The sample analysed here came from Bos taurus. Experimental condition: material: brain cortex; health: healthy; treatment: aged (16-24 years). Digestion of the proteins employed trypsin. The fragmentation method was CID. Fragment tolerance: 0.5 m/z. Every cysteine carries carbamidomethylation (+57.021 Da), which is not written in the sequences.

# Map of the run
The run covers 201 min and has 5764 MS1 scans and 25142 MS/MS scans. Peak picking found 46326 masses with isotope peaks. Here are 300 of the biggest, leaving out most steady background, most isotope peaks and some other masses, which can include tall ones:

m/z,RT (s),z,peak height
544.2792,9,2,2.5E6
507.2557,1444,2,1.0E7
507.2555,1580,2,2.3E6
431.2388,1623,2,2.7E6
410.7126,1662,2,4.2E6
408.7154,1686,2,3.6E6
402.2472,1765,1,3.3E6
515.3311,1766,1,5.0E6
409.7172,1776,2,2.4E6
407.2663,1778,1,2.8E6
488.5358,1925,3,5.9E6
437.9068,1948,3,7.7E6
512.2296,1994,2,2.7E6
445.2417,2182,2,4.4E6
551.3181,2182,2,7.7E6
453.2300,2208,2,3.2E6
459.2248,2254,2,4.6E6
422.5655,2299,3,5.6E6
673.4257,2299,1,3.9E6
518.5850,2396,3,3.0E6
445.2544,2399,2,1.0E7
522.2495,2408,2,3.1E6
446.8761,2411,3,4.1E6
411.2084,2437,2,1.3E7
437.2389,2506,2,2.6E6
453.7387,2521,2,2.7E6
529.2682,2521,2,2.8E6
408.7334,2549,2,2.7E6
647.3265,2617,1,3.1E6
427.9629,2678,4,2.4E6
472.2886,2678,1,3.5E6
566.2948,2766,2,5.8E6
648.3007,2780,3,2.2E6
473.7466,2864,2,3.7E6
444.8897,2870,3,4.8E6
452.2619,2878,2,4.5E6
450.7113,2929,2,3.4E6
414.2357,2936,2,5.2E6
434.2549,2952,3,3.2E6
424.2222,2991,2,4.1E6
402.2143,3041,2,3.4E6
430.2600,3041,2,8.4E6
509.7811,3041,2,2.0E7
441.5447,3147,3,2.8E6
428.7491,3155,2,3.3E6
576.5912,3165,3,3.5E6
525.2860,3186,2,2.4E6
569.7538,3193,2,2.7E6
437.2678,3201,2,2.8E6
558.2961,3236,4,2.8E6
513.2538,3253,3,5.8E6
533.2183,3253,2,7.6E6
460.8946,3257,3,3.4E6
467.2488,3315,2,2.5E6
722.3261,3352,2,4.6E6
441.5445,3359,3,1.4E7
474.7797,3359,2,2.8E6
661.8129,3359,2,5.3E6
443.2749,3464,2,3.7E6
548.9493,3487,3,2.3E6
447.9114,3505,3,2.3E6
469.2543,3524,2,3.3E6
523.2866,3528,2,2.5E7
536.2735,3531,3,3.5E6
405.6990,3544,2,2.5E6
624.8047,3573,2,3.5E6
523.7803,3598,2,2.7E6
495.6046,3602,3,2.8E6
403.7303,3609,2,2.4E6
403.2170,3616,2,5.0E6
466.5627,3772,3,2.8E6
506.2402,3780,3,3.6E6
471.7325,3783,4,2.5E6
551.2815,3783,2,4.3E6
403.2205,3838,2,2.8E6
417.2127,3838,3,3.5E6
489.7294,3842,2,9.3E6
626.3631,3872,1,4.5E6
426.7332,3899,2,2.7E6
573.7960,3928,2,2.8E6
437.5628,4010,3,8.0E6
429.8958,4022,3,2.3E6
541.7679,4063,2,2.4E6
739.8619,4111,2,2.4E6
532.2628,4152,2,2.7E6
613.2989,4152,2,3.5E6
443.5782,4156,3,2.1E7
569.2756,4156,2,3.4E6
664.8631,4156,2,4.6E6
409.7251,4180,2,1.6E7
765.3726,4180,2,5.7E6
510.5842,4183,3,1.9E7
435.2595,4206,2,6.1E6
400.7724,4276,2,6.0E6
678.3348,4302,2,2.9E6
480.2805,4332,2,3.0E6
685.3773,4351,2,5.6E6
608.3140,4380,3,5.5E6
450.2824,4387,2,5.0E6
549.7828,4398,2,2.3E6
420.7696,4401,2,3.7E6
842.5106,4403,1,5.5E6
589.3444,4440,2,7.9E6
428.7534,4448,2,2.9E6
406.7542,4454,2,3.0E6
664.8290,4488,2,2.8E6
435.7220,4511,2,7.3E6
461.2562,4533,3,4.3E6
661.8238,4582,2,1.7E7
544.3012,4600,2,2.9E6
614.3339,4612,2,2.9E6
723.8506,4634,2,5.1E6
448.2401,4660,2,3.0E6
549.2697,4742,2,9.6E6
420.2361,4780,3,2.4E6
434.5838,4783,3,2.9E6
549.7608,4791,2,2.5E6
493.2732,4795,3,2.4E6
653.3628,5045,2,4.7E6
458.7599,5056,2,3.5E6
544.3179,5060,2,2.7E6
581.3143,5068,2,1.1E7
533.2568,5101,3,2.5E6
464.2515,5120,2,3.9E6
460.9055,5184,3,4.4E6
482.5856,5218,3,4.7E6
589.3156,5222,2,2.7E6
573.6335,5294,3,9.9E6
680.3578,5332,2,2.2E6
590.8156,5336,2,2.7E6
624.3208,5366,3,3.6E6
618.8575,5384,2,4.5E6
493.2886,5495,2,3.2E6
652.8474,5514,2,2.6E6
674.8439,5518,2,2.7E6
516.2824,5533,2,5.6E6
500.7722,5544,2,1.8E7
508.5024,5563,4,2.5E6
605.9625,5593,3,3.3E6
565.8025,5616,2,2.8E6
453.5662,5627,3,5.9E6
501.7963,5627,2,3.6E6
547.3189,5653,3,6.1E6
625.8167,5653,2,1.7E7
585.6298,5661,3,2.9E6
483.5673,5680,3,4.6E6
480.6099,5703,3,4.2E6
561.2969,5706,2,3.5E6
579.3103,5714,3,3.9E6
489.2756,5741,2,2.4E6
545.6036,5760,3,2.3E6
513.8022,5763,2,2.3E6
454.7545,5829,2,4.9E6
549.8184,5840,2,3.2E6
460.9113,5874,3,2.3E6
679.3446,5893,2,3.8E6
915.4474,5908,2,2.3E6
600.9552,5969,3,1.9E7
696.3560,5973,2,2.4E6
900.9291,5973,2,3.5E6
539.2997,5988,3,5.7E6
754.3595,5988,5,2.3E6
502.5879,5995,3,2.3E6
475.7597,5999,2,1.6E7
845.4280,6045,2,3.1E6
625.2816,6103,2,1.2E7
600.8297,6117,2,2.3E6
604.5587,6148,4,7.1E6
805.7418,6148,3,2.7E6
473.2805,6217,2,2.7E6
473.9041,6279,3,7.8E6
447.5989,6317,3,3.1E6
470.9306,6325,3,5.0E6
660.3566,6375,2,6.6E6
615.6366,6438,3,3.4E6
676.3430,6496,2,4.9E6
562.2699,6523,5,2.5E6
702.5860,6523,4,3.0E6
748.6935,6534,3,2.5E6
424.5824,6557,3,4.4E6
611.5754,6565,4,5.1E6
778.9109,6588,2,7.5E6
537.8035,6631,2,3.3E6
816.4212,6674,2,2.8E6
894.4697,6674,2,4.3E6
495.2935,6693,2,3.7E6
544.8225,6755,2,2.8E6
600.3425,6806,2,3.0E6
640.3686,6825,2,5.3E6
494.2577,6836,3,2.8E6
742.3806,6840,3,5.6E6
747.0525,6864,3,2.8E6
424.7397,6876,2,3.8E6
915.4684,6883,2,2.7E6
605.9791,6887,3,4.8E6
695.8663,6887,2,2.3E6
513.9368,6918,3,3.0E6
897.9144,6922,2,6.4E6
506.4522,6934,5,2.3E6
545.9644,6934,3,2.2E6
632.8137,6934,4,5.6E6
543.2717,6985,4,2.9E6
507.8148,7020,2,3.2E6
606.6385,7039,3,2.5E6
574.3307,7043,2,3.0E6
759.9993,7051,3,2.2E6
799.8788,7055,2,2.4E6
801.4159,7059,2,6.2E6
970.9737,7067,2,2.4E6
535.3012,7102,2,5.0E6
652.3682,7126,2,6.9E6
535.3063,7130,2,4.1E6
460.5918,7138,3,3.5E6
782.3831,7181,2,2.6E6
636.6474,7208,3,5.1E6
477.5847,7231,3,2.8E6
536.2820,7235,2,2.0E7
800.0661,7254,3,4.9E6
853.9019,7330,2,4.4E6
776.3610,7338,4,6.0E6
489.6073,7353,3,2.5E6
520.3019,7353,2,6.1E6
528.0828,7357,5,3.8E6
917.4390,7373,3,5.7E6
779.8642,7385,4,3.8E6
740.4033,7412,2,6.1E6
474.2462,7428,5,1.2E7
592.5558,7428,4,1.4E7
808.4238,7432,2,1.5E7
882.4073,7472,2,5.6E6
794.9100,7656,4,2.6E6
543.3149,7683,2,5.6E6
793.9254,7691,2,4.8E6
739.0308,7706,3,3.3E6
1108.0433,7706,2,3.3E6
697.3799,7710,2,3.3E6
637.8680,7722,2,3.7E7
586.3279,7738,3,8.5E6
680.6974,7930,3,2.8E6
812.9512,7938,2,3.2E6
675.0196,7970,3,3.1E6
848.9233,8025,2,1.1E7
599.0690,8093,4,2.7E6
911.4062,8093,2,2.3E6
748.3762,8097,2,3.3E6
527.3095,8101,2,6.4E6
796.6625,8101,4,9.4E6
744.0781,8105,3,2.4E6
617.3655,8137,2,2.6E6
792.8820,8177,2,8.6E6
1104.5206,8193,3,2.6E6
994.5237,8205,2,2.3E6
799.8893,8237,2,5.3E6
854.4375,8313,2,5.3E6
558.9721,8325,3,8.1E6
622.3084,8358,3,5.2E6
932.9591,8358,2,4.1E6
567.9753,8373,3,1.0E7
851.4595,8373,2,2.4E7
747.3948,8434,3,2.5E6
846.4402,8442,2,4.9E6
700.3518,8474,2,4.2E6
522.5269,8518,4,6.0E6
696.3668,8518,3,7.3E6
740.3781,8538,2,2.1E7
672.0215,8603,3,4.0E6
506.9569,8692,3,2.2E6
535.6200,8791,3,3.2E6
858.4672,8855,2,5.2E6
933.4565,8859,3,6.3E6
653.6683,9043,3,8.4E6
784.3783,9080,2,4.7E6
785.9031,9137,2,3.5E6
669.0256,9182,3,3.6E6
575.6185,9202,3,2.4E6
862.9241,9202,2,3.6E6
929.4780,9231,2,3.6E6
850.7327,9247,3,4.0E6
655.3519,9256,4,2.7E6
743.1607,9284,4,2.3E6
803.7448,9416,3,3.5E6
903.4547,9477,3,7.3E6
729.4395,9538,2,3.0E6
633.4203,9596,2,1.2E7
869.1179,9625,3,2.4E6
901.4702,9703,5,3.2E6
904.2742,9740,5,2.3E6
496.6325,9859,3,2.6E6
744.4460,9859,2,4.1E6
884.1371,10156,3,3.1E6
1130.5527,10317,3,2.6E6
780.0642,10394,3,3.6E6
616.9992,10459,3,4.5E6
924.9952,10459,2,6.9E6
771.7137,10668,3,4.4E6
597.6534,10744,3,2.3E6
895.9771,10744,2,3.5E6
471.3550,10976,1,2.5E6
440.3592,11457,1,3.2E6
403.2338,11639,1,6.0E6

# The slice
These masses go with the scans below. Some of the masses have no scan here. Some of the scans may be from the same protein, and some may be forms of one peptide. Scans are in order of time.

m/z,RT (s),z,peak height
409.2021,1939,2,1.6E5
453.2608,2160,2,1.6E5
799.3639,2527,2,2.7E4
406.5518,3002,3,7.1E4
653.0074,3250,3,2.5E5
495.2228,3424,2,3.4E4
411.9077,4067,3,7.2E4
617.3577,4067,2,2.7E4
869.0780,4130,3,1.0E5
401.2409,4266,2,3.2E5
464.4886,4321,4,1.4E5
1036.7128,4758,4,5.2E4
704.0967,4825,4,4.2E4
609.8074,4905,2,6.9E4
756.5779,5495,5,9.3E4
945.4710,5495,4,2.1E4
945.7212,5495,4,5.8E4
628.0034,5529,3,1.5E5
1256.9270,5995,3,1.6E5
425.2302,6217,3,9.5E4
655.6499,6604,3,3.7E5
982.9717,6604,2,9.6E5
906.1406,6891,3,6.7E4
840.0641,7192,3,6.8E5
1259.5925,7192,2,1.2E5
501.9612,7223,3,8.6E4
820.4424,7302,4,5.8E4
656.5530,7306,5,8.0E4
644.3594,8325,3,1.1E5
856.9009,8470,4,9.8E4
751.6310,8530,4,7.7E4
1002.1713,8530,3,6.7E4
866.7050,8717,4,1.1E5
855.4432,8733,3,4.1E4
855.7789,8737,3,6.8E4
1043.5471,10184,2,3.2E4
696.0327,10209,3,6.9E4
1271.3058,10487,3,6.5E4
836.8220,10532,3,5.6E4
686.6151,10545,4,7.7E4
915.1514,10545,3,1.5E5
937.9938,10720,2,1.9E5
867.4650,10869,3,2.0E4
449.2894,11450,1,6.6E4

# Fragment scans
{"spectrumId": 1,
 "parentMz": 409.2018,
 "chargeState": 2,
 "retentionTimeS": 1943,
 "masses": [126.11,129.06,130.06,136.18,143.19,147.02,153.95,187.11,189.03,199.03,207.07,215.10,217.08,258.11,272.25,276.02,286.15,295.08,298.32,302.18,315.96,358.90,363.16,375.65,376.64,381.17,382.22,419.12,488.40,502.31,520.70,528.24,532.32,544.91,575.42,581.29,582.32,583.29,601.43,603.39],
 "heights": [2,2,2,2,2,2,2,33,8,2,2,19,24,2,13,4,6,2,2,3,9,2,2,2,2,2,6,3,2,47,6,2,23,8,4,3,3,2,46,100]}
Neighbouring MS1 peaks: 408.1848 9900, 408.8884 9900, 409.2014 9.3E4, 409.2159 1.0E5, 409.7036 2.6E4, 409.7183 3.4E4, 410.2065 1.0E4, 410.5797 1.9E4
Peaks accounted for: y2 = 276.02 | y4 = 502.31 | y5 = 601.43 | b2 = 217.08 | b3 = 315.96 | y1-H2O = 129.06 | a2 = 189.03
Candidate peptides:
1. SEVPEEK (prob. 0.90)

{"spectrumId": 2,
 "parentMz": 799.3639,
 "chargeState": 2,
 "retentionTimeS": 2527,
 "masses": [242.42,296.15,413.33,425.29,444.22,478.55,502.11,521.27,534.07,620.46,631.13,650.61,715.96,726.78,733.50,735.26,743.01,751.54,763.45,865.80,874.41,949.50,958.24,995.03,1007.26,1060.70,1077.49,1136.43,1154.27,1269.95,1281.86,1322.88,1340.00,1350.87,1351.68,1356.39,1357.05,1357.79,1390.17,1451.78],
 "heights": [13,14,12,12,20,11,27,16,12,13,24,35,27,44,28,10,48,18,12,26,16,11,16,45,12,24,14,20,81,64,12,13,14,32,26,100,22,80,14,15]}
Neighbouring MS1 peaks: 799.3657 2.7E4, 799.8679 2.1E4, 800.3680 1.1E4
Peaks accounted for: y4 = 521.27 | y5 = 650.61 | y7 = 865.80 | y9 = 1154.27 | y10 = 1269.95 | y11 = 1356.39 | y12^2 = 743.01 | b2 = 242.42 | b4 = 444.22 | b6 = 733.50 | b9 = 1077.49 | b11 = 1350.87 | b12 = 1451.78 | b12^2 = 726.78 | b9-NH3 = 1060.70 | b11 iso1 = 1351.68
Candidate peptides:
1. LKSDCESQECITK (prob. 0.99)

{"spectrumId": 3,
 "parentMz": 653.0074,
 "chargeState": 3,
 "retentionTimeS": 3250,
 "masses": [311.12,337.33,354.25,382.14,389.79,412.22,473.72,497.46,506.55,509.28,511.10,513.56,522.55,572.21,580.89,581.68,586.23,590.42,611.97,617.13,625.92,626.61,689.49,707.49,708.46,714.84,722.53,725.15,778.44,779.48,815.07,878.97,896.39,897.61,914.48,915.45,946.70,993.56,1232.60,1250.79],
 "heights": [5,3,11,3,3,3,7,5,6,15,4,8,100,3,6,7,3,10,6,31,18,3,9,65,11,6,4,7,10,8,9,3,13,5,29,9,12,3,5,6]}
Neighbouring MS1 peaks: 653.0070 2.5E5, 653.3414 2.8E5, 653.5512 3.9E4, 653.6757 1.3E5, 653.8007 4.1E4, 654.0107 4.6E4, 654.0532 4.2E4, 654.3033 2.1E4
Peaks accounted for: y4 = 412.22 | y5 = 509.28 | y7 = 707.49 | y7^2 = 354.25 | y8 = 778.44 | y8^2 = 389.79 | y10 = 946.70 | y10^2 = 473.72 | y11^2 = 522.55 | y14^2 = 714.84 | y16^2 = 815.07 | y17^2 = 878.97 | b9^2 = 506.55 | b11^2 = 590.42 | b12 = 1250.79 | b12^2 = 625.92 | b14^2 = 725.15 | y7-H2O = 689.49 | y11-H2O^2 = 513.56 | b3-H2O = 311.12 | b4-H2O = 382.14 | b8-H2O = 896.39 | b9-H2O = 993.56 | b9-H2O^2 = 497.46 | b12-H2O = 1232.60 | b12-H2O^2 = 617.13 | b8 or y18^2 = 914.48 | y7 iso1 = 708.46
Candidate peptides:
1. EAQAEKQEPPAAPTPPPAK (prob. 0.99)

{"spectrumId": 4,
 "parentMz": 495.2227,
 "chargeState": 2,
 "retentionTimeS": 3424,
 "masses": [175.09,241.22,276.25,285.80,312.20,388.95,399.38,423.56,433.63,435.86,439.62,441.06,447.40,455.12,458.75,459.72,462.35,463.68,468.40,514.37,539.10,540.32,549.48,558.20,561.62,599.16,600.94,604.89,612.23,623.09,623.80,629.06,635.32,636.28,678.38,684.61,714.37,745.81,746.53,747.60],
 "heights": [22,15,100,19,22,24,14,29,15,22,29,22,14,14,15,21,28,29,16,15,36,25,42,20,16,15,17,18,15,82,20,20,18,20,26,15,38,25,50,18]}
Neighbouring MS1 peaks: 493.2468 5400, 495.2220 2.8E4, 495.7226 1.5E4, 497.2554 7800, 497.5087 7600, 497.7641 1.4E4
Peaks accounted for: y1 = 175.09 | y2 = 276.25 | y4 = 549.48 | y5 = 678.38 | b3 = 312.20 | b4 = 441.06 | b6 = 714.37
Candidate peptides:
1. [Gln->pyro-Glu]-QAEECITR (prob. 0.99)

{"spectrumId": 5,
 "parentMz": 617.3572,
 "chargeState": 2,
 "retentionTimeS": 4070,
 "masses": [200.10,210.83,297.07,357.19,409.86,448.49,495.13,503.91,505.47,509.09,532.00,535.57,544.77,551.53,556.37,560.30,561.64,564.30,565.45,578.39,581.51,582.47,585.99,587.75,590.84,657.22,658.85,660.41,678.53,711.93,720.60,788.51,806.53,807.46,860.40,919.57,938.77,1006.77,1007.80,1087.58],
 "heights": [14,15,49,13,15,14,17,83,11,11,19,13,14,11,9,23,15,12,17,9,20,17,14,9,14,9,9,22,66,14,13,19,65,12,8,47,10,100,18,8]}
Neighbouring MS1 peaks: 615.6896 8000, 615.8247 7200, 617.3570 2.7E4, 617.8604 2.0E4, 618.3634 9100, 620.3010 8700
Peaks accounted for: y4 = 448.49 | y6 = 678.53 | y7 = 806.53 | y8 = 919.57 | y9 = 1006.77 | y9^2 = 503.91 | b5 = 556.37 | b10 = 1087.58 | y6-H2O = 660.41 | y7-H2O = 788.51 | a2 = 200.10 | y7 iso1 = 807.46 | y9 iso1 = 1007.80
Candidate peptides:
1. NLSIKTESTLK (prob. 0.99)

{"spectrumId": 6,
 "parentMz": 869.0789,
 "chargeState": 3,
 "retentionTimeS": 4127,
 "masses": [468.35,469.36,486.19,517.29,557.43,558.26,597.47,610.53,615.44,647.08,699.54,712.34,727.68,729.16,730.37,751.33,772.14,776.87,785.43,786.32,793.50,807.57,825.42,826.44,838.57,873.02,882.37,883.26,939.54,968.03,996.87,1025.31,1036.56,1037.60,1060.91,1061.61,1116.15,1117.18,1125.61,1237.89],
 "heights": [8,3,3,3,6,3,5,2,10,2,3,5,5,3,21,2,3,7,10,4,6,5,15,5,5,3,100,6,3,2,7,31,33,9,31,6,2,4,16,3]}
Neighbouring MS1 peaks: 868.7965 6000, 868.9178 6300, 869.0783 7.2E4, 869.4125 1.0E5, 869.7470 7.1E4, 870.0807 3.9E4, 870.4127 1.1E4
Peaks accounted for: y5 = 517.29 | y8 = 838.57 | y10 = 1036.56 | y17^2 = 882.37 | y19^2 = 968.03 | y20^2 = 996.87 | y21^2 = 1025.31 | y22^2 = 1060.91 | b5 = 557.43 | b16^2 = 785.43 | b4-H2O = 468.35 | b6-NH3 = 597.47 | b5 iso1 = 558.26 | y10 iso1 = 1037.60
Candidate peptides:
1. [Acetyl]-ADKEAGGGDPGSRETVPTSAYSSPAR (prob. 0.90)

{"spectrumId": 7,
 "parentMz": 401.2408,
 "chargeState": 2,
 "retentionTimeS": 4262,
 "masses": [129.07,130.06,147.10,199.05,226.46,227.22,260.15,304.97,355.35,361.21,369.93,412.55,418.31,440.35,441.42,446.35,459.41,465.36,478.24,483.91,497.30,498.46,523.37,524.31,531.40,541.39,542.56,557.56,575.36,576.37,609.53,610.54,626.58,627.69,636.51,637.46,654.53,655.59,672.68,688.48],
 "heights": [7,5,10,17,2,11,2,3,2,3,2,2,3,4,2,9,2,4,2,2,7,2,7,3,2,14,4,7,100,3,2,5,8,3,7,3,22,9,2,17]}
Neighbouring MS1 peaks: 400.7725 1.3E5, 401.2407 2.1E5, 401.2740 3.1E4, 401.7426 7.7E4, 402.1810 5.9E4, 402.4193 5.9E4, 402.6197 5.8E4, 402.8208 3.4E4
Peaks accounted for: y1 = 147.10 | y2 = 260.15 | y3 = 361.21 | y5 = 575.36 | b2 = 227.22 | y1-H2O = 129.07 | y5-H2O = 557.56 | y6-H2O = 654.53 | a2 = 199.05 | y5 iso1 = 576.37 | y6-H2O iso1 = 655.59
Candidate peptides:
1. EPTLTLK (prob. 0.40)
2. EPTLTIK (prob. 0.40)
3. ILEGLEK (prob. 0.10)

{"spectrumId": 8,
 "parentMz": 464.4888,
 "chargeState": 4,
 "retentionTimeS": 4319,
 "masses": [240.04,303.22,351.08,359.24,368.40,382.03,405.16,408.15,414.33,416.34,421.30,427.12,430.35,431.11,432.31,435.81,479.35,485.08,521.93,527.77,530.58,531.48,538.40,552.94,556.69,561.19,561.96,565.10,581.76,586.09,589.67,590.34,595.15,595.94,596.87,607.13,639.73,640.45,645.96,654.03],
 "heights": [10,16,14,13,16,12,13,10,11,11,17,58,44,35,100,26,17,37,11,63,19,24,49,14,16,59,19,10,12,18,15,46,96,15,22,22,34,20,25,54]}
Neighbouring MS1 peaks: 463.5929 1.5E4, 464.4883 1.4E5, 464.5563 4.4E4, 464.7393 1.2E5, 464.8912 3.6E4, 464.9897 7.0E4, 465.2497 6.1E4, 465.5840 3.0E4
Peaks accounted for: y2 = 303.22 | y3 = 432.31 | y4 = 531.48 | y8^2 = 538.40 | y9^2 = 607.13 | y3-H2O = 414.33
Candidate peptides:
1. QKEQEHMINWVEKR (prob. 0.99)

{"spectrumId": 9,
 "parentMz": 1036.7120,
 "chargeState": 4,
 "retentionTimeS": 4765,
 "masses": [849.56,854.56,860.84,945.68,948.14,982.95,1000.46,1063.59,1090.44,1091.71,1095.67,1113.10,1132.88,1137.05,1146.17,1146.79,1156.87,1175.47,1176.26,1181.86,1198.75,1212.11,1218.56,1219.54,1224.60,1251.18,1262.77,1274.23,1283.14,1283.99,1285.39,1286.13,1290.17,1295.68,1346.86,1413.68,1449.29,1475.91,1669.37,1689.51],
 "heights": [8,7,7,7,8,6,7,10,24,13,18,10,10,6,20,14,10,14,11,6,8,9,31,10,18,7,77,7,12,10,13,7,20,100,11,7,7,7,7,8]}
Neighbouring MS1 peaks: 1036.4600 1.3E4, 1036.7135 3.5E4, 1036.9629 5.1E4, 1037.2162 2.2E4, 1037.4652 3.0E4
Peaks accounted for: y20^2 = 1090.44 | y22^2 = 1218.56 | y24^2 = 1346.86 | y26^2 = 1475.91 | y34^3 = 1295.68 | b14^2 = 854.56 | b20^2 = 1181.86 | b28^3 = 1113.10 | b10-H2O or y31-H2O^3 = 1175.47
Candidate peptides:
1. MQVDQEEPHVEEQQQQTPAENRVESEEMETSQAGSK with an M+1 precursor (prob. 0.50)
2. MQ[Deamidated]VDQEEPHVEEQQQQTPAENRVESEEMETSQAGSK (prob. 0.10)
3. MQVDQ[Deamidated]EEPHVEEQQQQTPAENRVESEEMETSQAGSK (prob. 0.10)
4. MQVDQEEPHVEEQQ[Deamidated]QQTPAENRVESEEMETSQAGSK (prob. 0.05)

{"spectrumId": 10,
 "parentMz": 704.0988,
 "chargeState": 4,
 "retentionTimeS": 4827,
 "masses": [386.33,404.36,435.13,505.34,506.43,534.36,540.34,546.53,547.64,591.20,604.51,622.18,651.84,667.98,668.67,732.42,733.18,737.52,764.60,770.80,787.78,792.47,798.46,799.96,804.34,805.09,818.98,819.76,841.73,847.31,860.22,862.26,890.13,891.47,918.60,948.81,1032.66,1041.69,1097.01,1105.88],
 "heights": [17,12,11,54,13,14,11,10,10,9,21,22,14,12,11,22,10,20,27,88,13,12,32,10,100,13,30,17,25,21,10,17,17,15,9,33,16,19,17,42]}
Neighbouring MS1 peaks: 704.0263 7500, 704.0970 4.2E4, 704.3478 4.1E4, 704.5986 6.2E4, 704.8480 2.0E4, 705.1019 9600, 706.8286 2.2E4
Peaks accounted for: y3 = 404.36 | y4 = 505.34 | y5 = 604.51 | y6 = 732.42 | y8 = 918.60 | b12^2 = 622.18 | b16^2 = 818.98 | b19^2 = 948.81 | b21^2 = 1041.69 | b22^2 = 1105.88 | b23^3 = 770.80 | b24^3 = 804.34 | b26^3 = 890.13 | y3-H2O = 386.33 | b21-H2O^2 = 1032.66 | y4 iso1 = 506.43
Candidate peptides:
1. LGHGLLSGEYSKPAPESGDGEQVTEQK (prob. 0.99)

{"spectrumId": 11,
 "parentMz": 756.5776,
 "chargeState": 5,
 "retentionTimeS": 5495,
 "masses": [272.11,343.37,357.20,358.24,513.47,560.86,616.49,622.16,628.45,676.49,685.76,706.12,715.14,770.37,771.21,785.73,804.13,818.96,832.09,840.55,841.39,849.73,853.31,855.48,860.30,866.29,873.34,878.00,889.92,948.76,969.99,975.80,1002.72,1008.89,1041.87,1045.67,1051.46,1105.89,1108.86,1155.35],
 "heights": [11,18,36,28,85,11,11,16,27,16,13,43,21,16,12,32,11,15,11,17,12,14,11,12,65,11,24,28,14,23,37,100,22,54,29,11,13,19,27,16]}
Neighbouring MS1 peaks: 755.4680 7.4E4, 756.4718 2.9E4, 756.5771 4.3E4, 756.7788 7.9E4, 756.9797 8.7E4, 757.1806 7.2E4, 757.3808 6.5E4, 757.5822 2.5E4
Relative to scan 10, this peptide measures about 965.49 Da heavier. The peaks in common include scan 10's b12^2, b16^2, b19^2, b21^2 and b22^2.
Peaks accounted for: y2 = 272.11 | y3 = 343.37 | y5 = 513.47 | y6 = 628.45 | y8 = 855.48 | y12^2 = 685.76 | y14^2 = 785.73 | y15^2 = 849.73 | b12^2 = 622.16 | b14^2 = 706.12 | b16^2 = 818.96 | b19^2 = 948.76 | b21^2 = 1041.87 | b22^2 = 1105.89 | b23^2 = 1155.35 | b28^3 = 975.80 | b29^3 = 1008.89 | b30^3 = 1051.46 | b32^3 = 1108.86
Candidate peptides:
1. LGHGLLSGEYSKPAPESGDGEQVTEQKEVQDGIAPR (prob. 0.90)

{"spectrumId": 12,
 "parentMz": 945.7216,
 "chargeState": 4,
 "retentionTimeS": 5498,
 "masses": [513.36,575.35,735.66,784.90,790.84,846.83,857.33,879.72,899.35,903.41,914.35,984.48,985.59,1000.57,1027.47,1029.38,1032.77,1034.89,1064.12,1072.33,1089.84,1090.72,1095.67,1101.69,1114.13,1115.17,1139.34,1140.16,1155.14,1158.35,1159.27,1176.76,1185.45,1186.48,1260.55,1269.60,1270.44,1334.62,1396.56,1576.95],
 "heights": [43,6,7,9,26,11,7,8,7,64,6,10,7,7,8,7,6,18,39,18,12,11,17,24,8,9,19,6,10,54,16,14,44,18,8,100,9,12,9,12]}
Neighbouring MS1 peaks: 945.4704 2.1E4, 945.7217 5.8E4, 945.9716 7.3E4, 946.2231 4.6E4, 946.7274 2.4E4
Peaks accounted for: y5 = 513.36 | y9 = 984.48 | y16^2 = 914.35 | y18^2 = 1000.57 | y20^2 = 1072.33 | y22^2 = 1185.45 | y22^3 = 790.84 | y24^2 = 1269.60 | y24^3 = 846.83 | y29^3 = 1034.89 | y30^3 = 1064.12 | y31^3 = 1101.69 | y32^3 = 1139.34 | y33^3 = 1158.35 | b8 = 735.66 | b10 = 1027.47 | b23^2 = 1155.14 | b26^2 = 1334.62 | b30^2 = 1576.95 | y22-H2O^2 = 1176.76 | y24-H2O^2 = 1260.55 | b21-H2O^2 = 1032.77 | y10-NH3 or y31-H2O^3 = 1095.67 | y9 iso1 = 985.59
Candidate peptides:
1. LGHGLLSGEYSKPAPESGDGEQVTEQ[Deamidated]KEVQDGIAPR (prob. 0.30)
2. LGHGLLSGEYSKPAPESGDGEQVTEQKEVQDGIAPR with an M+1 precursor (prob. 0.20)
3. LGHGLLSGEYSKPAPESGDGEQVTEQKEVQ[Deamidated]DGIAPR (prob. 0.20)
4. LGHGLLSGEYSKPAPESGDGEQ[Deamidated]VTEQKEVQDGIAPR (prob. 0.20)

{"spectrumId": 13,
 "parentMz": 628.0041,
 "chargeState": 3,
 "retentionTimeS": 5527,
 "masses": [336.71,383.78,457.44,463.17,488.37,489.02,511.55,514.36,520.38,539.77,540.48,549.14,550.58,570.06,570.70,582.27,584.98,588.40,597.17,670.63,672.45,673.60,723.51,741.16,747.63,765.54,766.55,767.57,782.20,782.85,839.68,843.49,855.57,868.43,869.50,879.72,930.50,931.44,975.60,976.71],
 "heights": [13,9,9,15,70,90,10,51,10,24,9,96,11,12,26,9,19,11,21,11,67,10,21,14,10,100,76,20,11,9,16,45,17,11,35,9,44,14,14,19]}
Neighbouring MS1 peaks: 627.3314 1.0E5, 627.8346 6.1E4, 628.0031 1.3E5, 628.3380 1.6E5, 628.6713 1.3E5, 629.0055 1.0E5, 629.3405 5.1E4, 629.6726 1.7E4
Peaks accounted for: y6 = 672.45 | y6^2 = 336.71 | y8 = 843.49 | y9 = 930.50 | b4 = 457.44 | b8 = 839.68 | b10^2 = 520.38 | b11^2 = 549.14 | b15^2 = 747.63 | b17^2 = 868.43 | b7-NH3 = 765.54 | b10-H2O^2 = 511.55 | y6 iso1 = 673.60 | y9 iso1 = 931.44
Candidate peptides:
1. LKTNPVEGLSGNPADLEK (prob. 0.99)

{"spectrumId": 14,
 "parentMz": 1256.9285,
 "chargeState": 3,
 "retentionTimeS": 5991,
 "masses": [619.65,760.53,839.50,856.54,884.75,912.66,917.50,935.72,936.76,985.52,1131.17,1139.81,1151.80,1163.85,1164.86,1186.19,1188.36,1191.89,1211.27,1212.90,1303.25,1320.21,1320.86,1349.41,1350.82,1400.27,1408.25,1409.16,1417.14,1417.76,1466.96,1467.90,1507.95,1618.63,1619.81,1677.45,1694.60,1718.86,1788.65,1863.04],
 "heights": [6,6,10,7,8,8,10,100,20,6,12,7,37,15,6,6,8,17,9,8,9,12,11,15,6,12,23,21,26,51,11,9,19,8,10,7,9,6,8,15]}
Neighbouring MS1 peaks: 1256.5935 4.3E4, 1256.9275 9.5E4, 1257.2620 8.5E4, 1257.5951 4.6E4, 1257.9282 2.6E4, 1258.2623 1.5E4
Peaks accounted for: y8 = 935.72 | y10 = 1163.85 | y14 = 1507.95 | y17 = 1863.04 | y21^2 = 1151.80 | y30^2 = 1677.45 | y33^3 = 1211.27 | b8 = 856.54 | b9 = 985.52 | b13 = 1466.96 | b20^2 = 1131.17 | b22^2 = 1188.36 | b24^2 = 1303.25 | b26^2 = 1417.14 | b8-NH3 = 839.50 | b25-H2O^2 = 1350.82 | b26-H2O^2 = 1408.25 | b33-H2O^2 = 1788.65 | y8 iso1 = 936.76 | y10 iso1 = 1164.86 | b13 iso1 = 1467.90
Candidate peptides:
1. HGGYKPTDEHKTDLNPDNLQGGDDLDPNYVLSSR with an M+1 precursor (prob. 0.90)

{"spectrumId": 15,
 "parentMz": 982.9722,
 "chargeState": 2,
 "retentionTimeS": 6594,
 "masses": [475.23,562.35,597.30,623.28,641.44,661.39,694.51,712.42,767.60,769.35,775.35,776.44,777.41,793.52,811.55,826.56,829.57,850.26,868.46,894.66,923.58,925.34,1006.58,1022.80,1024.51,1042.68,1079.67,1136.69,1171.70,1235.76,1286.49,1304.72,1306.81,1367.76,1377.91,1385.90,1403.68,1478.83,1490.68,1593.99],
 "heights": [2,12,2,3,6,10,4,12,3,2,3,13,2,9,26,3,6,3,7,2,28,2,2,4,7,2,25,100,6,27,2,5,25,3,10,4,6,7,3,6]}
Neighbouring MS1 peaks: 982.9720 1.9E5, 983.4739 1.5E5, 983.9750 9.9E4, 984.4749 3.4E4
Peaks accounted for: y4 = 475.23 | y5 = 562.35 | y6 = 661.39 | y7 = 776.44 | y8 = 923.58 | y9 = 1022.80 | y10 = 1079.67 | y11 = 1136.69 | y12 = 1235.76 | y13 = 1306.81 | y14 = 1377.91 | y15 = 1478.83 | y16 = 1593.99 | b10 = 829.57 | b13 = 1042.68 | b15 = 1304.72 | b16 = 1403.68 | b8-H2O = 641.44 | b9-H2O = 712.42 | b10-H2O = 811.55 | b11-H2O = 868.46 | b13-H2O = 1024.51 | b14-H2O = 1171.70 | b16-H2O = 1385.90 | y7 iso1 = 777.41
Candidate peptides:
1. GTGGVDTAAVGGVFDVSNADR (prob. 0.99)

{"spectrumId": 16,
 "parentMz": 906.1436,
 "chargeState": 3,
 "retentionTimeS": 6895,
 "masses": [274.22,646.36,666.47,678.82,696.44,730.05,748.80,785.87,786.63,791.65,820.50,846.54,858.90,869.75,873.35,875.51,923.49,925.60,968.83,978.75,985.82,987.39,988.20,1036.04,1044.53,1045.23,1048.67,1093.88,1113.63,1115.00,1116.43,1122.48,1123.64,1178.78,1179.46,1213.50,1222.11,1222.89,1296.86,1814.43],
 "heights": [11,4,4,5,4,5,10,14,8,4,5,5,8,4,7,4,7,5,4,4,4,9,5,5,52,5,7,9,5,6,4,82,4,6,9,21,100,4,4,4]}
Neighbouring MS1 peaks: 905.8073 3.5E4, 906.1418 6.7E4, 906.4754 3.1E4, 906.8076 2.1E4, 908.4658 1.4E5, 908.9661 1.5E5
Peaks accounted for: y2 = 274.22 | y14^2 = 785.87 | y15^2 = 858.90 | y17^2 = 923.49 | y18^2 = 987.39 | y19^2 = 1044.53 | y20^2 = 1093.88 | y21^2 = 1122.48 | y21^3 = 748.80 | y22^2 = 1178.78 | b24^2 = 1222.11 | b24-NH3^2 = 1213.50
Candidate peptides:
1. GSTNLGVNQAGFTLHSAIYAARPDVR with an M+1 precursor (prob. 0.35)
2. GSTNLGVN[Deamidated]QAGFTLHSAIYAARPDVR (prob. 0.35)
3. GSTNLGVNQ[Deamidated]AGFTLHSAIYAARPDVR (prob. 0.20)
Either deamidation, or the instrument picked a heavier isotope.

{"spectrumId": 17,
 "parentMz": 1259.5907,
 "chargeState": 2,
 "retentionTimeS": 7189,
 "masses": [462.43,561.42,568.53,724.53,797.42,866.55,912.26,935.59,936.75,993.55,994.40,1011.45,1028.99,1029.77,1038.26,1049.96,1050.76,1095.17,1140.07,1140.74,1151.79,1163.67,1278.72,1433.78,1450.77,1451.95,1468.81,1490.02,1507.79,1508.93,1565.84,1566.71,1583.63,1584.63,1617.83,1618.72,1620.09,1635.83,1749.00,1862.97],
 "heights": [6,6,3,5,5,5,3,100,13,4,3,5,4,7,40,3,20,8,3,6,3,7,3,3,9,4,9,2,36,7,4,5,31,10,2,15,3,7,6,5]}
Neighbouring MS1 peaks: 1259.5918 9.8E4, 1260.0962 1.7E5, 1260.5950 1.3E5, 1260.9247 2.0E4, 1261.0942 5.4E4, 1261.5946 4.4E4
Peaks accounted for: y4 = 462.43 | y5 = 561.42 | y6 = 724.53 | y8 = 935.59 | y10 = 1163.67 | y11 = 1278.72 | y13 = 1450.77 | y14 = 1507.79 | y15 = 1635.83 | y16 = 1749.00 | y17 = 1862.97 | y19^2 = 1038.26 | y20^2 = 1095.17 | y21^2 = 1151.79 | b9 = 1011.45 | b14 = 1468.81 | b15 = 1583.63 | y13-NH3 = 1433.78 | y15-H2O = 1617.83 | y15-NH3 = 1618.72 | b8-NH3 = 866.55 | b9-H2O = 993.55 | b15-H2O = 1565.84 | b15-NH3 = 1566.71 | y9 or b10-H2O = 1050.76 | y8 iso1 = 936.75 | y13 iso1 = 1451.95 | y14 iso1 = 1508.93 | b15 iso1 = 1584.63
Candidate peptides:
1. TDLNPDNLQGGDDLDPNYVLSSR (prob. 0.99)

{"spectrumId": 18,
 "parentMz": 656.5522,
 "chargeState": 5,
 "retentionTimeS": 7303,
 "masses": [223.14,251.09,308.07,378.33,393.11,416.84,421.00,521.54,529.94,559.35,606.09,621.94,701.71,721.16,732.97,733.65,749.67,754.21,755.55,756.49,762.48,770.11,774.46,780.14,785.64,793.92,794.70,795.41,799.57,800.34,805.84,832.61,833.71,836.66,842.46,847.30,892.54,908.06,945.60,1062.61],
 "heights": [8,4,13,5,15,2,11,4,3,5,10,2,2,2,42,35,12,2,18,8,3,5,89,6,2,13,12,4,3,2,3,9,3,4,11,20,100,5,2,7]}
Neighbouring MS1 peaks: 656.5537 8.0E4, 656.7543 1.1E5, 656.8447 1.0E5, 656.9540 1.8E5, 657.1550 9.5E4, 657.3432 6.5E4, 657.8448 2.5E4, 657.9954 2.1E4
Peaks accounted for: y5 = 559.35 | y7 = 755.55 | y7^2 = 378.33 | y16^2 = 908.06 | y16^3 = 606.09 | b16^2 = 847.30 | b23^3 = 842.46 | b14^2 or b20^3 = 732.97 | y7 iso1 = 756.49
Candidate peptides:
1. SVVLM[Oxidation]SHLGRPDGVPMPDKYSLQPVAVELK (prob. 0.85)

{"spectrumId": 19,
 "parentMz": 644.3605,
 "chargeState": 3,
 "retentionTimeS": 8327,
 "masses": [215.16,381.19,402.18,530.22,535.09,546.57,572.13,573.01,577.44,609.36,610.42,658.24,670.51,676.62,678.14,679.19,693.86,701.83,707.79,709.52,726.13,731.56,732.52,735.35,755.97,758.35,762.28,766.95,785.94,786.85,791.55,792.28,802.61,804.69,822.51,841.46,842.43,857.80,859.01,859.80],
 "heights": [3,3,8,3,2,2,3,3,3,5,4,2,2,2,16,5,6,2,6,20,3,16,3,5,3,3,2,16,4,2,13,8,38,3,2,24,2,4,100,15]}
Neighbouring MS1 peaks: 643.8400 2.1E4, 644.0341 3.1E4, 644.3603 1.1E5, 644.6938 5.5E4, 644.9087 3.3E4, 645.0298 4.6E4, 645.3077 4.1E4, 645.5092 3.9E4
Peaks accounted for: y5 = 658.24 | y11^2 = 709.52 | y12^2 = 766.95 | y13^2 = 802.61 | y14^2 = 859.01 | b2 = 215.16 | b12^2 = 693.86 | b14^2 = 822.51 | b4-H2O = 381.19
Candidate peptides:
1. TLLADPTYRELIEQLR (prob. 0.99)

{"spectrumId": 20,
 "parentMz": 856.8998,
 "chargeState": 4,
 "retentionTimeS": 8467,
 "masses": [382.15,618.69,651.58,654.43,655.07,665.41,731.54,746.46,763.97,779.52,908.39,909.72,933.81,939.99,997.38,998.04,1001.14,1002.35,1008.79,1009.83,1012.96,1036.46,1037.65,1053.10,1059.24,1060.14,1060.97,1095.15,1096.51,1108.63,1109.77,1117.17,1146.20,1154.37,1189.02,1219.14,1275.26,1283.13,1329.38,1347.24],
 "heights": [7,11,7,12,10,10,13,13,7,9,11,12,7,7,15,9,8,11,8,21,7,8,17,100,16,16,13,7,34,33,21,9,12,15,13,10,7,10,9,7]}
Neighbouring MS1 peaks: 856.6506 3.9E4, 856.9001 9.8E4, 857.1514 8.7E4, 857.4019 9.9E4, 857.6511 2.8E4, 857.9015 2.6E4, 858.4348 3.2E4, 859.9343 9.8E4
Peaks accounted for: y6 = 779.52 | y7 = 908.39 | y8 = 1037.65 | y9 = 1108.63 | y11^2 = 654.43 | y17^2 = 997.38 | y17^3 = 665.41 | y21^2 = 1219.14 | y22^2 = 1283.13 | y27^3 = 1053.10 | y28^3 = 1096.51 | b6 = 731.54 | b17^2 = 1002.35 | b19^2 = 1095.15 | b26^3 = 1012.96 | y9 iso1 = 1109.77
Candidate peptides:
1. HMMAFIEQEAN[Deamidated]EKAEEIDAKAEEEFNIEK (prob. 0.40)
2. HMMAFIEQEANEKAEEIDAKAEEEFNIEK with an M+1 precursor (prob. 0.20)
3. HMMAFIEQ[Deamidated]EANEKAEEIDAKAEEEFNIEK (prob. 0.05)

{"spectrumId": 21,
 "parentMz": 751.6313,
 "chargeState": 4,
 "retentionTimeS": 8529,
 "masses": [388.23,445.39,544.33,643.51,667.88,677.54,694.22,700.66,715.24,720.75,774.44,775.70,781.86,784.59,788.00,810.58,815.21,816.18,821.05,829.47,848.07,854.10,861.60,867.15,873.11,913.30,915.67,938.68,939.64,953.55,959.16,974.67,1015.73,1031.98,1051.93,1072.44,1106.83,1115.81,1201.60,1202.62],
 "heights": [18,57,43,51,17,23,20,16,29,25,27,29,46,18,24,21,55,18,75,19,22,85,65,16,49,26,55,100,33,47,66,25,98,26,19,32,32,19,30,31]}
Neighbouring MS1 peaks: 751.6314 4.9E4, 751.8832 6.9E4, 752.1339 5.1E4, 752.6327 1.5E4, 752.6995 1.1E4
Peaks accounted for: y4 = 445.39 | y5 = 544.33 | y6 = 643.51 | y8 = 861.60 | y9 = 974.67 | y12^2 = 667.88 | y16^2 = 873.11 | y21^3 = 775.70 | b17^2 = 959.16 | b18^2 = 1015.73 | b18^3 = 677.54 | b19^2 = 1072.44 | b19^3 = 715.24 | b20^2 = 1115.81 | b21^3 = 788.00 | b22^3 = 821.05 | b23^3 = 854.10 | b26^3 = 953.55 | b20-H2O^2 = 1106.83
Candidate peptides:
1. IQHSITAQDHQPTPDSCIISMVVGQLK (prob. 0.99)

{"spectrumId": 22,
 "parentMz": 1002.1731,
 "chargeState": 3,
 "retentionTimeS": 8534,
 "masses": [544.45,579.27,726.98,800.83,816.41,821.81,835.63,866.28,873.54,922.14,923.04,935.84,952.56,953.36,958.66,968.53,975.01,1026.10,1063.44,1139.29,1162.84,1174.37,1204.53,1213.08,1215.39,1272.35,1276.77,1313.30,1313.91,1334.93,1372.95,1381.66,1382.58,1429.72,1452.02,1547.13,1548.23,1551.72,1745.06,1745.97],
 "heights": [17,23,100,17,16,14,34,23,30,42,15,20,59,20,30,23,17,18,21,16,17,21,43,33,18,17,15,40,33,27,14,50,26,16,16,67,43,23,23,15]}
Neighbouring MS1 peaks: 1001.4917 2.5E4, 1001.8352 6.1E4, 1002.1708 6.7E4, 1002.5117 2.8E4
Peaks accounted for: y5 = 544.45 | y12 = 1334.93 | y14 = 1547.13 | y16 = 1745.06 | y21^2 = 1162.84 | y22^2 = 1213.08 | y24^2 = 1313.30 | y25^2 = 1381.66 | b5 = 579.27 | b15^2 = 835.63 | y19^2 or b19-H2O^2 = 1063.44 | b25^2 or y25-H2O^2 = 1372.95 | y14 iso1 = 1548.23 | y16 iso1 = 1745.97
Candidate peptides:
1. IQHSITAQDHQPTPDSCIISMVVGQLK with an M+1 precursor (prob. 0.80)
2. IQ[Deamidated]HSITAQDHQPTPDSCIISMVVGQLK (prob. 0.05)
Either deamidation, or the instrument picked a heavier isotope.

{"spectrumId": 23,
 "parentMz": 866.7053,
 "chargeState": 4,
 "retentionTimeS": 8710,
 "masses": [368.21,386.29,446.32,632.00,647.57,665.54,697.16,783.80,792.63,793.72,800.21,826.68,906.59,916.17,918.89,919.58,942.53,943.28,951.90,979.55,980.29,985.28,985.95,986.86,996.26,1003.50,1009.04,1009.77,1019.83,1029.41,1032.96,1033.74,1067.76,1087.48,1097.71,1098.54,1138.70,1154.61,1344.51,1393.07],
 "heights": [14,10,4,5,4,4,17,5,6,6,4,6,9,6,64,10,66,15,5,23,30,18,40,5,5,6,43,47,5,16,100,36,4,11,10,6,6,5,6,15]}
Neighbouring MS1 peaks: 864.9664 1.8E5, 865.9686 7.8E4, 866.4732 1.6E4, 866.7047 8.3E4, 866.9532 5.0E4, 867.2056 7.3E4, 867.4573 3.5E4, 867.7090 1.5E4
Peaks accounted for: y4 = 386.29 | y13 = 1393.07 | y13^2 = 697.16 | y21^2 = 1029.41 | y22^2 = 1097.71 | y23^2 = 1154.61 | y24^3 = 793.72 | y27^3 = 918.89 | y29^3 = 985.28 | y30^3 = 1009.04 | y31^3 = 1032.96 | b3 = 368.21 | y18-H2O^2 = 906.59 | y20^2 or y29-H2O^3 = 979.55
Candidate peptides:
1. M[Oxidation]GYAAEAPYDAIHVGAAAPVVPQALIDQLKPGGR with an M+1 precursor (prob. 0.85)

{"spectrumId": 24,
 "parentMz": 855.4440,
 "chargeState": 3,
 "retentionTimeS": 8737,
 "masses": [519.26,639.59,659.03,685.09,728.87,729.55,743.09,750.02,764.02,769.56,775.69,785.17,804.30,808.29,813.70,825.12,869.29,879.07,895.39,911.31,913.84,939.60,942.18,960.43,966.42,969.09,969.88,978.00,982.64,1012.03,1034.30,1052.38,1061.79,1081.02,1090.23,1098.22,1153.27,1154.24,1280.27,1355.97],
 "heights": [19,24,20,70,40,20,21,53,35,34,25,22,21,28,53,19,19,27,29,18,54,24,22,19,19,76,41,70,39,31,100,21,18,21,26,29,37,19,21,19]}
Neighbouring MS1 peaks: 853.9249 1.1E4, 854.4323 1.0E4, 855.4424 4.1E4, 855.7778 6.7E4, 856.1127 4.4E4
Peaks accounted for: y11^2 = 685.09 | y13^2 = 785.17 | y14^2 = 813.70 | y16^2 = 913.84 | y18^2 = 1034.30 | y19^2 = 1098.22 | y21^3 = 808.29 | b9 = 939.60 | b18^2 = 966.42 | b20^2 = 1081.02
Candidate peptides:
1. AAVQQLQAEGLSPLFHQLDIDDR (prob. 0.90)

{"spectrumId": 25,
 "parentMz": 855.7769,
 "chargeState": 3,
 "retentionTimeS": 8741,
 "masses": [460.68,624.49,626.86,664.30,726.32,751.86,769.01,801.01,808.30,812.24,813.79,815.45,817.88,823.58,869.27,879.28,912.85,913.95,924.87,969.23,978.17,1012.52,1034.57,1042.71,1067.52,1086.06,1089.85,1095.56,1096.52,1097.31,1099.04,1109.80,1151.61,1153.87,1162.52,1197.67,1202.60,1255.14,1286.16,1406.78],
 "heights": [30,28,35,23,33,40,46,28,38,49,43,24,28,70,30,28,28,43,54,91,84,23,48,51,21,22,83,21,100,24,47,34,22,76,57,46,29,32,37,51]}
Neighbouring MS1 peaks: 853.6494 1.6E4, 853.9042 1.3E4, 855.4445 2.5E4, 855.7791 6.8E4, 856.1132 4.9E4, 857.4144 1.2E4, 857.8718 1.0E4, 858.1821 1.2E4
Against scan 24, this peptide measures about 1.00 Da heavier. Recurring here: scan 24's y14^2, y16^2 and y18^2.
Peaks accounted for: y8 = 1012.52 | y14^2 = 813.79 | y16^2 = 913.95 | y17^2 = 978.17 | y18^2 = 1034.57 | y19^2 = 1099.04 | y20^2 = 1162.52 | b14 = 1406.78
Candidate peptides:
1. AAVQQLQAEGLSPLFHQ[Deamidated]LDIDDR (prob. 0.75)

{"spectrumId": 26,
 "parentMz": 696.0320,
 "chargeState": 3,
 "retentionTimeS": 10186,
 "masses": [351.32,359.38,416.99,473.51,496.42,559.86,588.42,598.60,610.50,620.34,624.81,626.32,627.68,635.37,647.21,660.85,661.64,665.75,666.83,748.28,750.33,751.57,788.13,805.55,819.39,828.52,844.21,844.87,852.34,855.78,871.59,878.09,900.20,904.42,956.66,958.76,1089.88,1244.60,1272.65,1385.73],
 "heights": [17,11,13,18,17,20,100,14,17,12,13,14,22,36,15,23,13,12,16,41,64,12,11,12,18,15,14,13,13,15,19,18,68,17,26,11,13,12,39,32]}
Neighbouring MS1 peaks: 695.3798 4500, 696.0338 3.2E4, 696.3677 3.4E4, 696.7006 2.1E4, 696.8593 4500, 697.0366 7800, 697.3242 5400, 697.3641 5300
Peaks accounted for: y3 = 359.38 | y4 = 473.51 | y5 = 588.42 | y6^2 = 351.32 | y8 = 871.59 | y9 = 958.76 | y10^2 = 559.86 | y15^2 = 828.52 | y16^2 = 878.09 | b6 = 635.37 | b7 = 748.28 | b8 = 805.55 | b12 = 1272.65 | b13 = 1385.73 | b14^2 = 750.33 | b17^2 = 900.20 | b18^2 = 956.66 | y12-H2O^2 = 660.85
Candidate peptides:
1. LAFVGFLGYCSGLIDNAIR (prob. 0.99)

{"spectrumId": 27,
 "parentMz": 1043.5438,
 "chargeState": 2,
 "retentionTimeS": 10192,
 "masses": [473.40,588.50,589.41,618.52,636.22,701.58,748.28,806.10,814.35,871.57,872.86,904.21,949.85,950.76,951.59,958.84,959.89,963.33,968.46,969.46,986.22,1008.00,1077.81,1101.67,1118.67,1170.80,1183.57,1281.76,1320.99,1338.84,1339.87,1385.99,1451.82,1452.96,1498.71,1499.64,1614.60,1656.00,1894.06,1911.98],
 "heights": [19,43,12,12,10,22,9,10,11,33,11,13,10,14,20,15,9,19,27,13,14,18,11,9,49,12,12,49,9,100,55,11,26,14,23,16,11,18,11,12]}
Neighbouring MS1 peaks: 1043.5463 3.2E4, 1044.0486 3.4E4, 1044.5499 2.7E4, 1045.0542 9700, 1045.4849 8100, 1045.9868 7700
Same neutral mass as scan 26, at another charge and at about the same time. Shared peaks include scan 26's b13, y4, y5, y8 and y9.
Peaks accounted for: y4 = 473.40 | y5 = 588.50 | y6 = 701.58 | y7 = 814.35 | y8 = 871.57 | y9 = 958.84 | y10 = 1118.67 | y11 = 1281.76 | y12 = 1338.84 | y13 = 1451.82 | y15 = 1656.00 | b9 = 968.46 | b13 = 1385.99 | b14 = 1498.71 | b18 = 1911.98 | y10-NH3 = 1101.67 | b9-H2O = 950.76 | b18-H2O = 1894.06 | y5 iso1 = 589.41 | y9 iso1 = 959.89 | b9 iso1 = 969.46 | y12 iso1 = 1339.87 | y13 iso1 = 1452.96 | b14 iso1 = 1499.64
Candidate peptides:
1. LAFVGFLGYCSGLIDNAIR (prob. 0.99)

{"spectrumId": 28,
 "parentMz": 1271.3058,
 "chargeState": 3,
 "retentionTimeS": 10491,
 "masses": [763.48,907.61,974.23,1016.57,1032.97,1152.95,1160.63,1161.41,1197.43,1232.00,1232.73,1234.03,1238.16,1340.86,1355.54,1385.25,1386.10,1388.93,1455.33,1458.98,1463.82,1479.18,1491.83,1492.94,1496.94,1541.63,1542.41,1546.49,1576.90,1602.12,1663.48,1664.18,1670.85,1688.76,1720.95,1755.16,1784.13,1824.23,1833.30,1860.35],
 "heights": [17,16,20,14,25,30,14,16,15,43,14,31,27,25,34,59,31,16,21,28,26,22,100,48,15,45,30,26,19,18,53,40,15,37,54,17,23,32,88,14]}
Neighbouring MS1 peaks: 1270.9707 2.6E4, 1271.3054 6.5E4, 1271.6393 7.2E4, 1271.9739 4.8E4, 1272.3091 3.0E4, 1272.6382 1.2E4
Peaks accounted for: y7 = 763.48 | y11 = 1232.73 | y27^2 = 1463.82 | y29^2 = 1541.63 | y32^2 = 1663.48 | y33^2 = 1720.95 | b21^2 = 974.23 | b28^2 = 1355.54 | b35^2 = 1755.16 | b36^2 = 1784.13 | b37^2 = 1833.30
Candidate peptides:
1. GTGGVDTAAVGGVFDVSN[Deamidated]ADRLGFSEVELVQM[Oxidation]VVDGVK (prob. 0.15)
2. GTGGVDTAAVGGVFDVSNADRLGFSEVELVQM[Oxidation]VVDGVK with an M+1 precursor (prob. 0.15)
3. GTGGVDTAAVGGVFDVSNADRLGFSEVELVQ[Deamidated]M[Oxidation]VVDGVK (prob. 0.05)

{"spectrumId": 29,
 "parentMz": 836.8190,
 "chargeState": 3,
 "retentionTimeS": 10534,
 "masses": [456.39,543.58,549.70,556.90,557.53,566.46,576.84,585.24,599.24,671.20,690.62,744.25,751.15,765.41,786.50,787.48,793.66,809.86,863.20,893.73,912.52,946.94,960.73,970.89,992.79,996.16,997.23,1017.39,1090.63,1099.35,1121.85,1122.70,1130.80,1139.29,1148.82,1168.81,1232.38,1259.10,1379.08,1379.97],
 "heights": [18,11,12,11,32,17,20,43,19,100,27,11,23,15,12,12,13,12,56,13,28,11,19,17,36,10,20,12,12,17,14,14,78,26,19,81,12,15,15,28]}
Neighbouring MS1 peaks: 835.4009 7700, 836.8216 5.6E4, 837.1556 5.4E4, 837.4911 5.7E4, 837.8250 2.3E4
Peaks accounted for: y11 = 1130.80 | y13^2 = 671.20 | b12 = 1168.81 | b12^2 = 585.24 | b14 = 1379.08 | b23^2 = 1139.29
Candidate peptides:
1. ALGTALGRPAFIPLPSAVVQAVFGR (prob. 0.60)

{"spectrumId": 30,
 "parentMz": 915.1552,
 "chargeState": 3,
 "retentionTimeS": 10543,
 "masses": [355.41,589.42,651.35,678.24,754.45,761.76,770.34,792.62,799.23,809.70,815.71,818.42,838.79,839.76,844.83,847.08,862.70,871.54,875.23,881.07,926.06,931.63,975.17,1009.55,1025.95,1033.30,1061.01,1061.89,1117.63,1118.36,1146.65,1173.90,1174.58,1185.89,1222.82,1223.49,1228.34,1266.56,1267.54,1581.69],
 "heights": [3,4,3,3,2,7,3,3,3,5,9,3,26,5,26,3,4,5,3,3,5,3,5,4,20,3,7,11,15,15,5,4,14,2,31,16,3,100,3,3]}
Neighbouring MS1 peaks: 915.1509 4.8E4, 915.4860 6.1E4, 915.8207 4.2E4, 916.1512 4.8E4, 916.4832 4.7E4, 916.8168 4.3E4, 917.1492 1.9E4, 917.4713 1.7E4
Peaks accounted for: y6 = 799.23 | y10^2 = 589.42 | y13^2 = 761.76 | y14^2 = 818.42 | y15^2 = 875.23 | y17^2 = 975.17 | y18^2 = 1025.95 | y19^2 = 1061.01 | y20^2 = 1117.63 | y21^2 = 1174.58 | y22^2 = 1222.82 | y22^3 = 815.71 | y23^2 = 1266.56 | y23^3 = 844.83 | y23-H2O^3 or y23-NH3^3 = 838.79
Candidate peptides:
1. LVSPLLATVTILDDDHAGIFSFQDR (prob. 0.99)

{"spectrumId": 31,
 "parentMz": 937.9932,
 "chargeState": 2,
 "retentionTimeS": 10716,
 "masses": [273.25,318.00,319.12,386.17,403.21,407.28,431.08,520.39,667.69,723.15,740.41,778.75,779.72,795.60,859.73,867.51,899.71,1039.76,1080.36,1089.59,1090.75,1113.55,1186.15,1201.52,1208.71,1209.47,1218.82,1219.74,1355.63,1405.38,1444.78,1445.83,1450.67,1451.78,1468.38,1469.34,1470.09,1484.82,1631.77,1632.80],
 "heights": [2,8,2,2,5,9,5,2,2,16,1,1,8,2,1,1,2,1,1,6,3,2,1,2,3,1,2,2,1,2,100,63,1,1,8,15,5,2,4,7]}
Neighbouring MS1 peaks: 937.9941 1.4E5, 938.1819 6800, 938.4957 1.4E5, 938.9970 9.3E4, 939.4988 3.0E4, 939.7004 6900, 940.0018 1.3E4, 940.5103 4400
Peaks accounted for: y3 = 407.28 | y4 = 520.39 | y5 = 667.69 | y6 = 795.60 | y8 = 1089.59 | y9 = 1218.82 | y11 = 1444.78 | y11^2 = 723.15 | y12^2 = 779.72 | b3 = 318.00 | b4 = 431.08 | b10 = 1208.71 | b11 = 1355.63 | b13 = 1631.77 | a4 = 403.21 | y8 iso1 = 1090.75 | y9 iso1 = 1219.74 | y11 iso1 = 1445.83
Candidate peptides:
1. FGLIPEEFFQFLYPK (prob. 0.70)
2. FGLLPEEFFQFLYPK (prob. 0.25)
I/L variants: identical fragment masses.

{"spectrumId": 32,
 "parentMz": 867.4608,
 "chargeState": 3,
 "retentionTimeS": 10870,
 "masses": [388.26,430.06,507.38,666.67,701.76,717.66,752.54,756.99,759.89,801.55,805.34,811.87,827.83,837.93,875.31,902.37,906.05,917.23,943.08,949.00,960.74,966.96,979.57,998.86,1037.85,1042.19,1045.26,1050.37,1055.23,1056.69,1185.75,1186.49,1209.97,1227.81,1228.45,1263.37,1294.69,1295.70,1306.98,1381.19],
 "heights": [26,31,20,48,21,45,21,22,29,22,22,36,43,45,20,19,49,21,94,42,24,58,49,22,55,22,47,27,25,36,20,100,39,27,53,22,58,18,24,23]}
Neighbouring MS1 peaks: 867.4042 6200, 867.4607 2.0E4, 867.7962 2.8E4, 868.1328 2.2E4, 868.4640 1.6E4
Peaks accounted for: -
Candidate peptides: no peptide assigned

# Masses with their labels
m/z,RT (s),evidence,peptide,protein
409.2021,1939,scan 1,SEVPEEK,ATP2B4
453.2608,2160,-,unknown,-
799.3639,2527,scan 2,LKSDCESQECITK,LANCL2
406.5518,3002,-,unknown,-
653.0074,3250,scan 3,EAQAEKQEPPAAPTPPPAK,CEND1
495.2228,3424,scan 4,[Gln->pyro-Glu]-QAEECITR,LANCL1
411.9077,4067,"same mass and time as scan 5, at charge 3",NLSIKTESTLK,FABP5
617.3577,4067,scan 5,NLSIKTESTLK,FABP5
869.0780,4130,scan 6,[Acetyl]-ADKEAGGGDPGSRETVPTSAYSSPAR,HSPA12A
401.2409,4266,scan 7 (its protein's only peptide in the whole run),EPTLTLK (only a guess),"STRBP, if the peptide is right (rests on one peptide)"
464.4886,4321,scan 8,QKEQEHMINWVEKR,ATP5PB
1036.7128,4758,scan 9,MQVDQEEPHVEEQQQQTPAENRVESEEMETSQAGSK with an M+1 precursor (only a guess),"HSPA4, if the peptide is right"
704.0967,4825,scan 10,LGHGLLSGEYSKPAPESGDGEQVTEQK,USP5
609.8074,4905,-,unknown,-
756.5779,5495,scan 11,LGHGLLSGEYSKPAPESGDGEQVTEQKEVQDGIAPR,USP5
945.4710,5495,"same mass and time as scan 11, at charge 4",LGHGLLSGEYSKPAPESGDGEQVTEQKEVQDGIAPR,USP5
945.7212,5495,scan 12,LGHGLLSGEYSKPAPESGDGEQVTEQ[Deamidated]KEVQDGIAPR (modification uncertain),USP5
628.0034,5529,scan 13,LKTNPVEGLSGNPADLEK,ATP2B4
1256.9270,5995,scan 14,HGGYKPTDEHKTDLNPDNLQGGDDLDPNYVLSSR with an M+1 precursor,CKB
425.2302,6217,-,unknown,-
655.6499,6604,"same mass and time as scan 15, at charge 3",GTGGVDTAAVGGVFDVSNADR,CKB
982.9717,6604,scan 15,GTGGVDTAAVGGVFDVSNADR,CKB
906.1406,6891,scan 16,GSTNLGVNQAGFTLHSAIYAARPDVR with an M+1 precursor (uncertain),ADD1
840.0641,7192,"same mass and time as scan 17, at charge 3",TDLNPDNLQGGDDLDPNYVLSSR,CKB
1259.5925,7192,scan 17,TDLNPDNLQGGDDLDPNYVLSSR,CKB
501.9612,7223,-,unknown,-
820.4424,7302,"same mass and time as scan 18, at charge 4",SVVLM[Oxidation]SHLGRPDGVPMPDKYSLQPVAVELK,PGK1
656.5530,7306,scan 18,SVVLM[Oxidation]SHLGRPDGVPMPDKYSLQPVAVELK,PGK1
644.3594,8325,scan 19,TLLADPTYRELIEQLR,STIP1
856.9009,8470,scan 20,HMMAFIEQEAN[Deamidated]EKAEEIDAKAEEEFNIEK (only a guess),"ATP6V1E1 (or a close relative), if the peptide is right"
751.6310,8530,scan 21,IQHSITAQDHQPTPDSCIISMVVGQLK,NUTF2
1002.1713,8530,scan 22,IQHSITAQDHQPTPDSCIISMVVGQLK with an M+1 precursor (uncertain),NUTF2
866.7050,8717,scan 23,M[Oxidation]GYAAEAPYDAIHVGAAAPVVPQALIDQLKPGGR with an M+1 precursor,PCMT1
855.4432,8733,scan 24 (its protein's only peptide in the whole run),AAVQQLQAEGLSPLFHQLDIDDR,CBR1 (rests on one peptide)
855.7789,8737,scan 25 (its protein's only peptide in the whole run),AAVQQLQAEGLSPLFHQ[Deamidated]LDIDDR (uncertain),"CBR1, if the peptide is right (rests on one peptide)"
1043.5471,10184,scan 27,LAFVGFLGYCSGLIDNAIR,NDUFC2
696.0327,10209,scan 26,LAFVGFLGYCSGLIDNAIR,NDUFC2
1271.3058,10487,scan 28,GTGGVDTAAVGGVFDVSN[Deamidated]ADRLGFSEVELVQM[Oxidation]VVDGVK (only a guess),"CKB, if the peptide is right"
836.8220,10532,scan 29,ALGTALGRPAFIPLPSAVVQAVFGR (uncertain),"SDR39U1, if the peptide is right"
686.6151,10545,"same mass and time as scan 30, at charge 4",LVSPLLATVTILDDDHAGIFSFQDR,SLC8A2
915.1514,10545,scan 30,LVSPLLATVTILDDDHAGIFSFQDR,SLC8A2
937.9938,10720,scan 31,FGLIPEEFFQFLYPK (I or L uncertain),ATP5PB
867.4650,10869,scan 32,unknown,-
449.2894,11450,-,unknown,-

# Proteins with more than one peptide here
- Scans 1 and 13: 2 peptides of Plasma membrane calcium-transporting ATPase 4 (ATP2B4, D3K0R6). These scans cover residues 58-75 and 555-561 of its 1207 residues.
- Scans 8 and 31: 2 peptides of ATP synthase peripheral stalk subunit b, mitochondrial (ATP5PB, P13619). These scans cover residues 56-70 and 209-222 of its 256 residues.
- Scans 10, 11 and 12: 2 peptides of Ubiquitin carboxyl-terminal hydrolase (USP5, F1N3P2). These scans cover residues 380-415 of its 858 residues.
- Scans 14, 15 and 17: 3 peptides of Creatine kinase B-type (CKB, Q5EA61). These scans cover residues 97-130 and 321-341 of its 381 residues. Scan 28 may belong here too.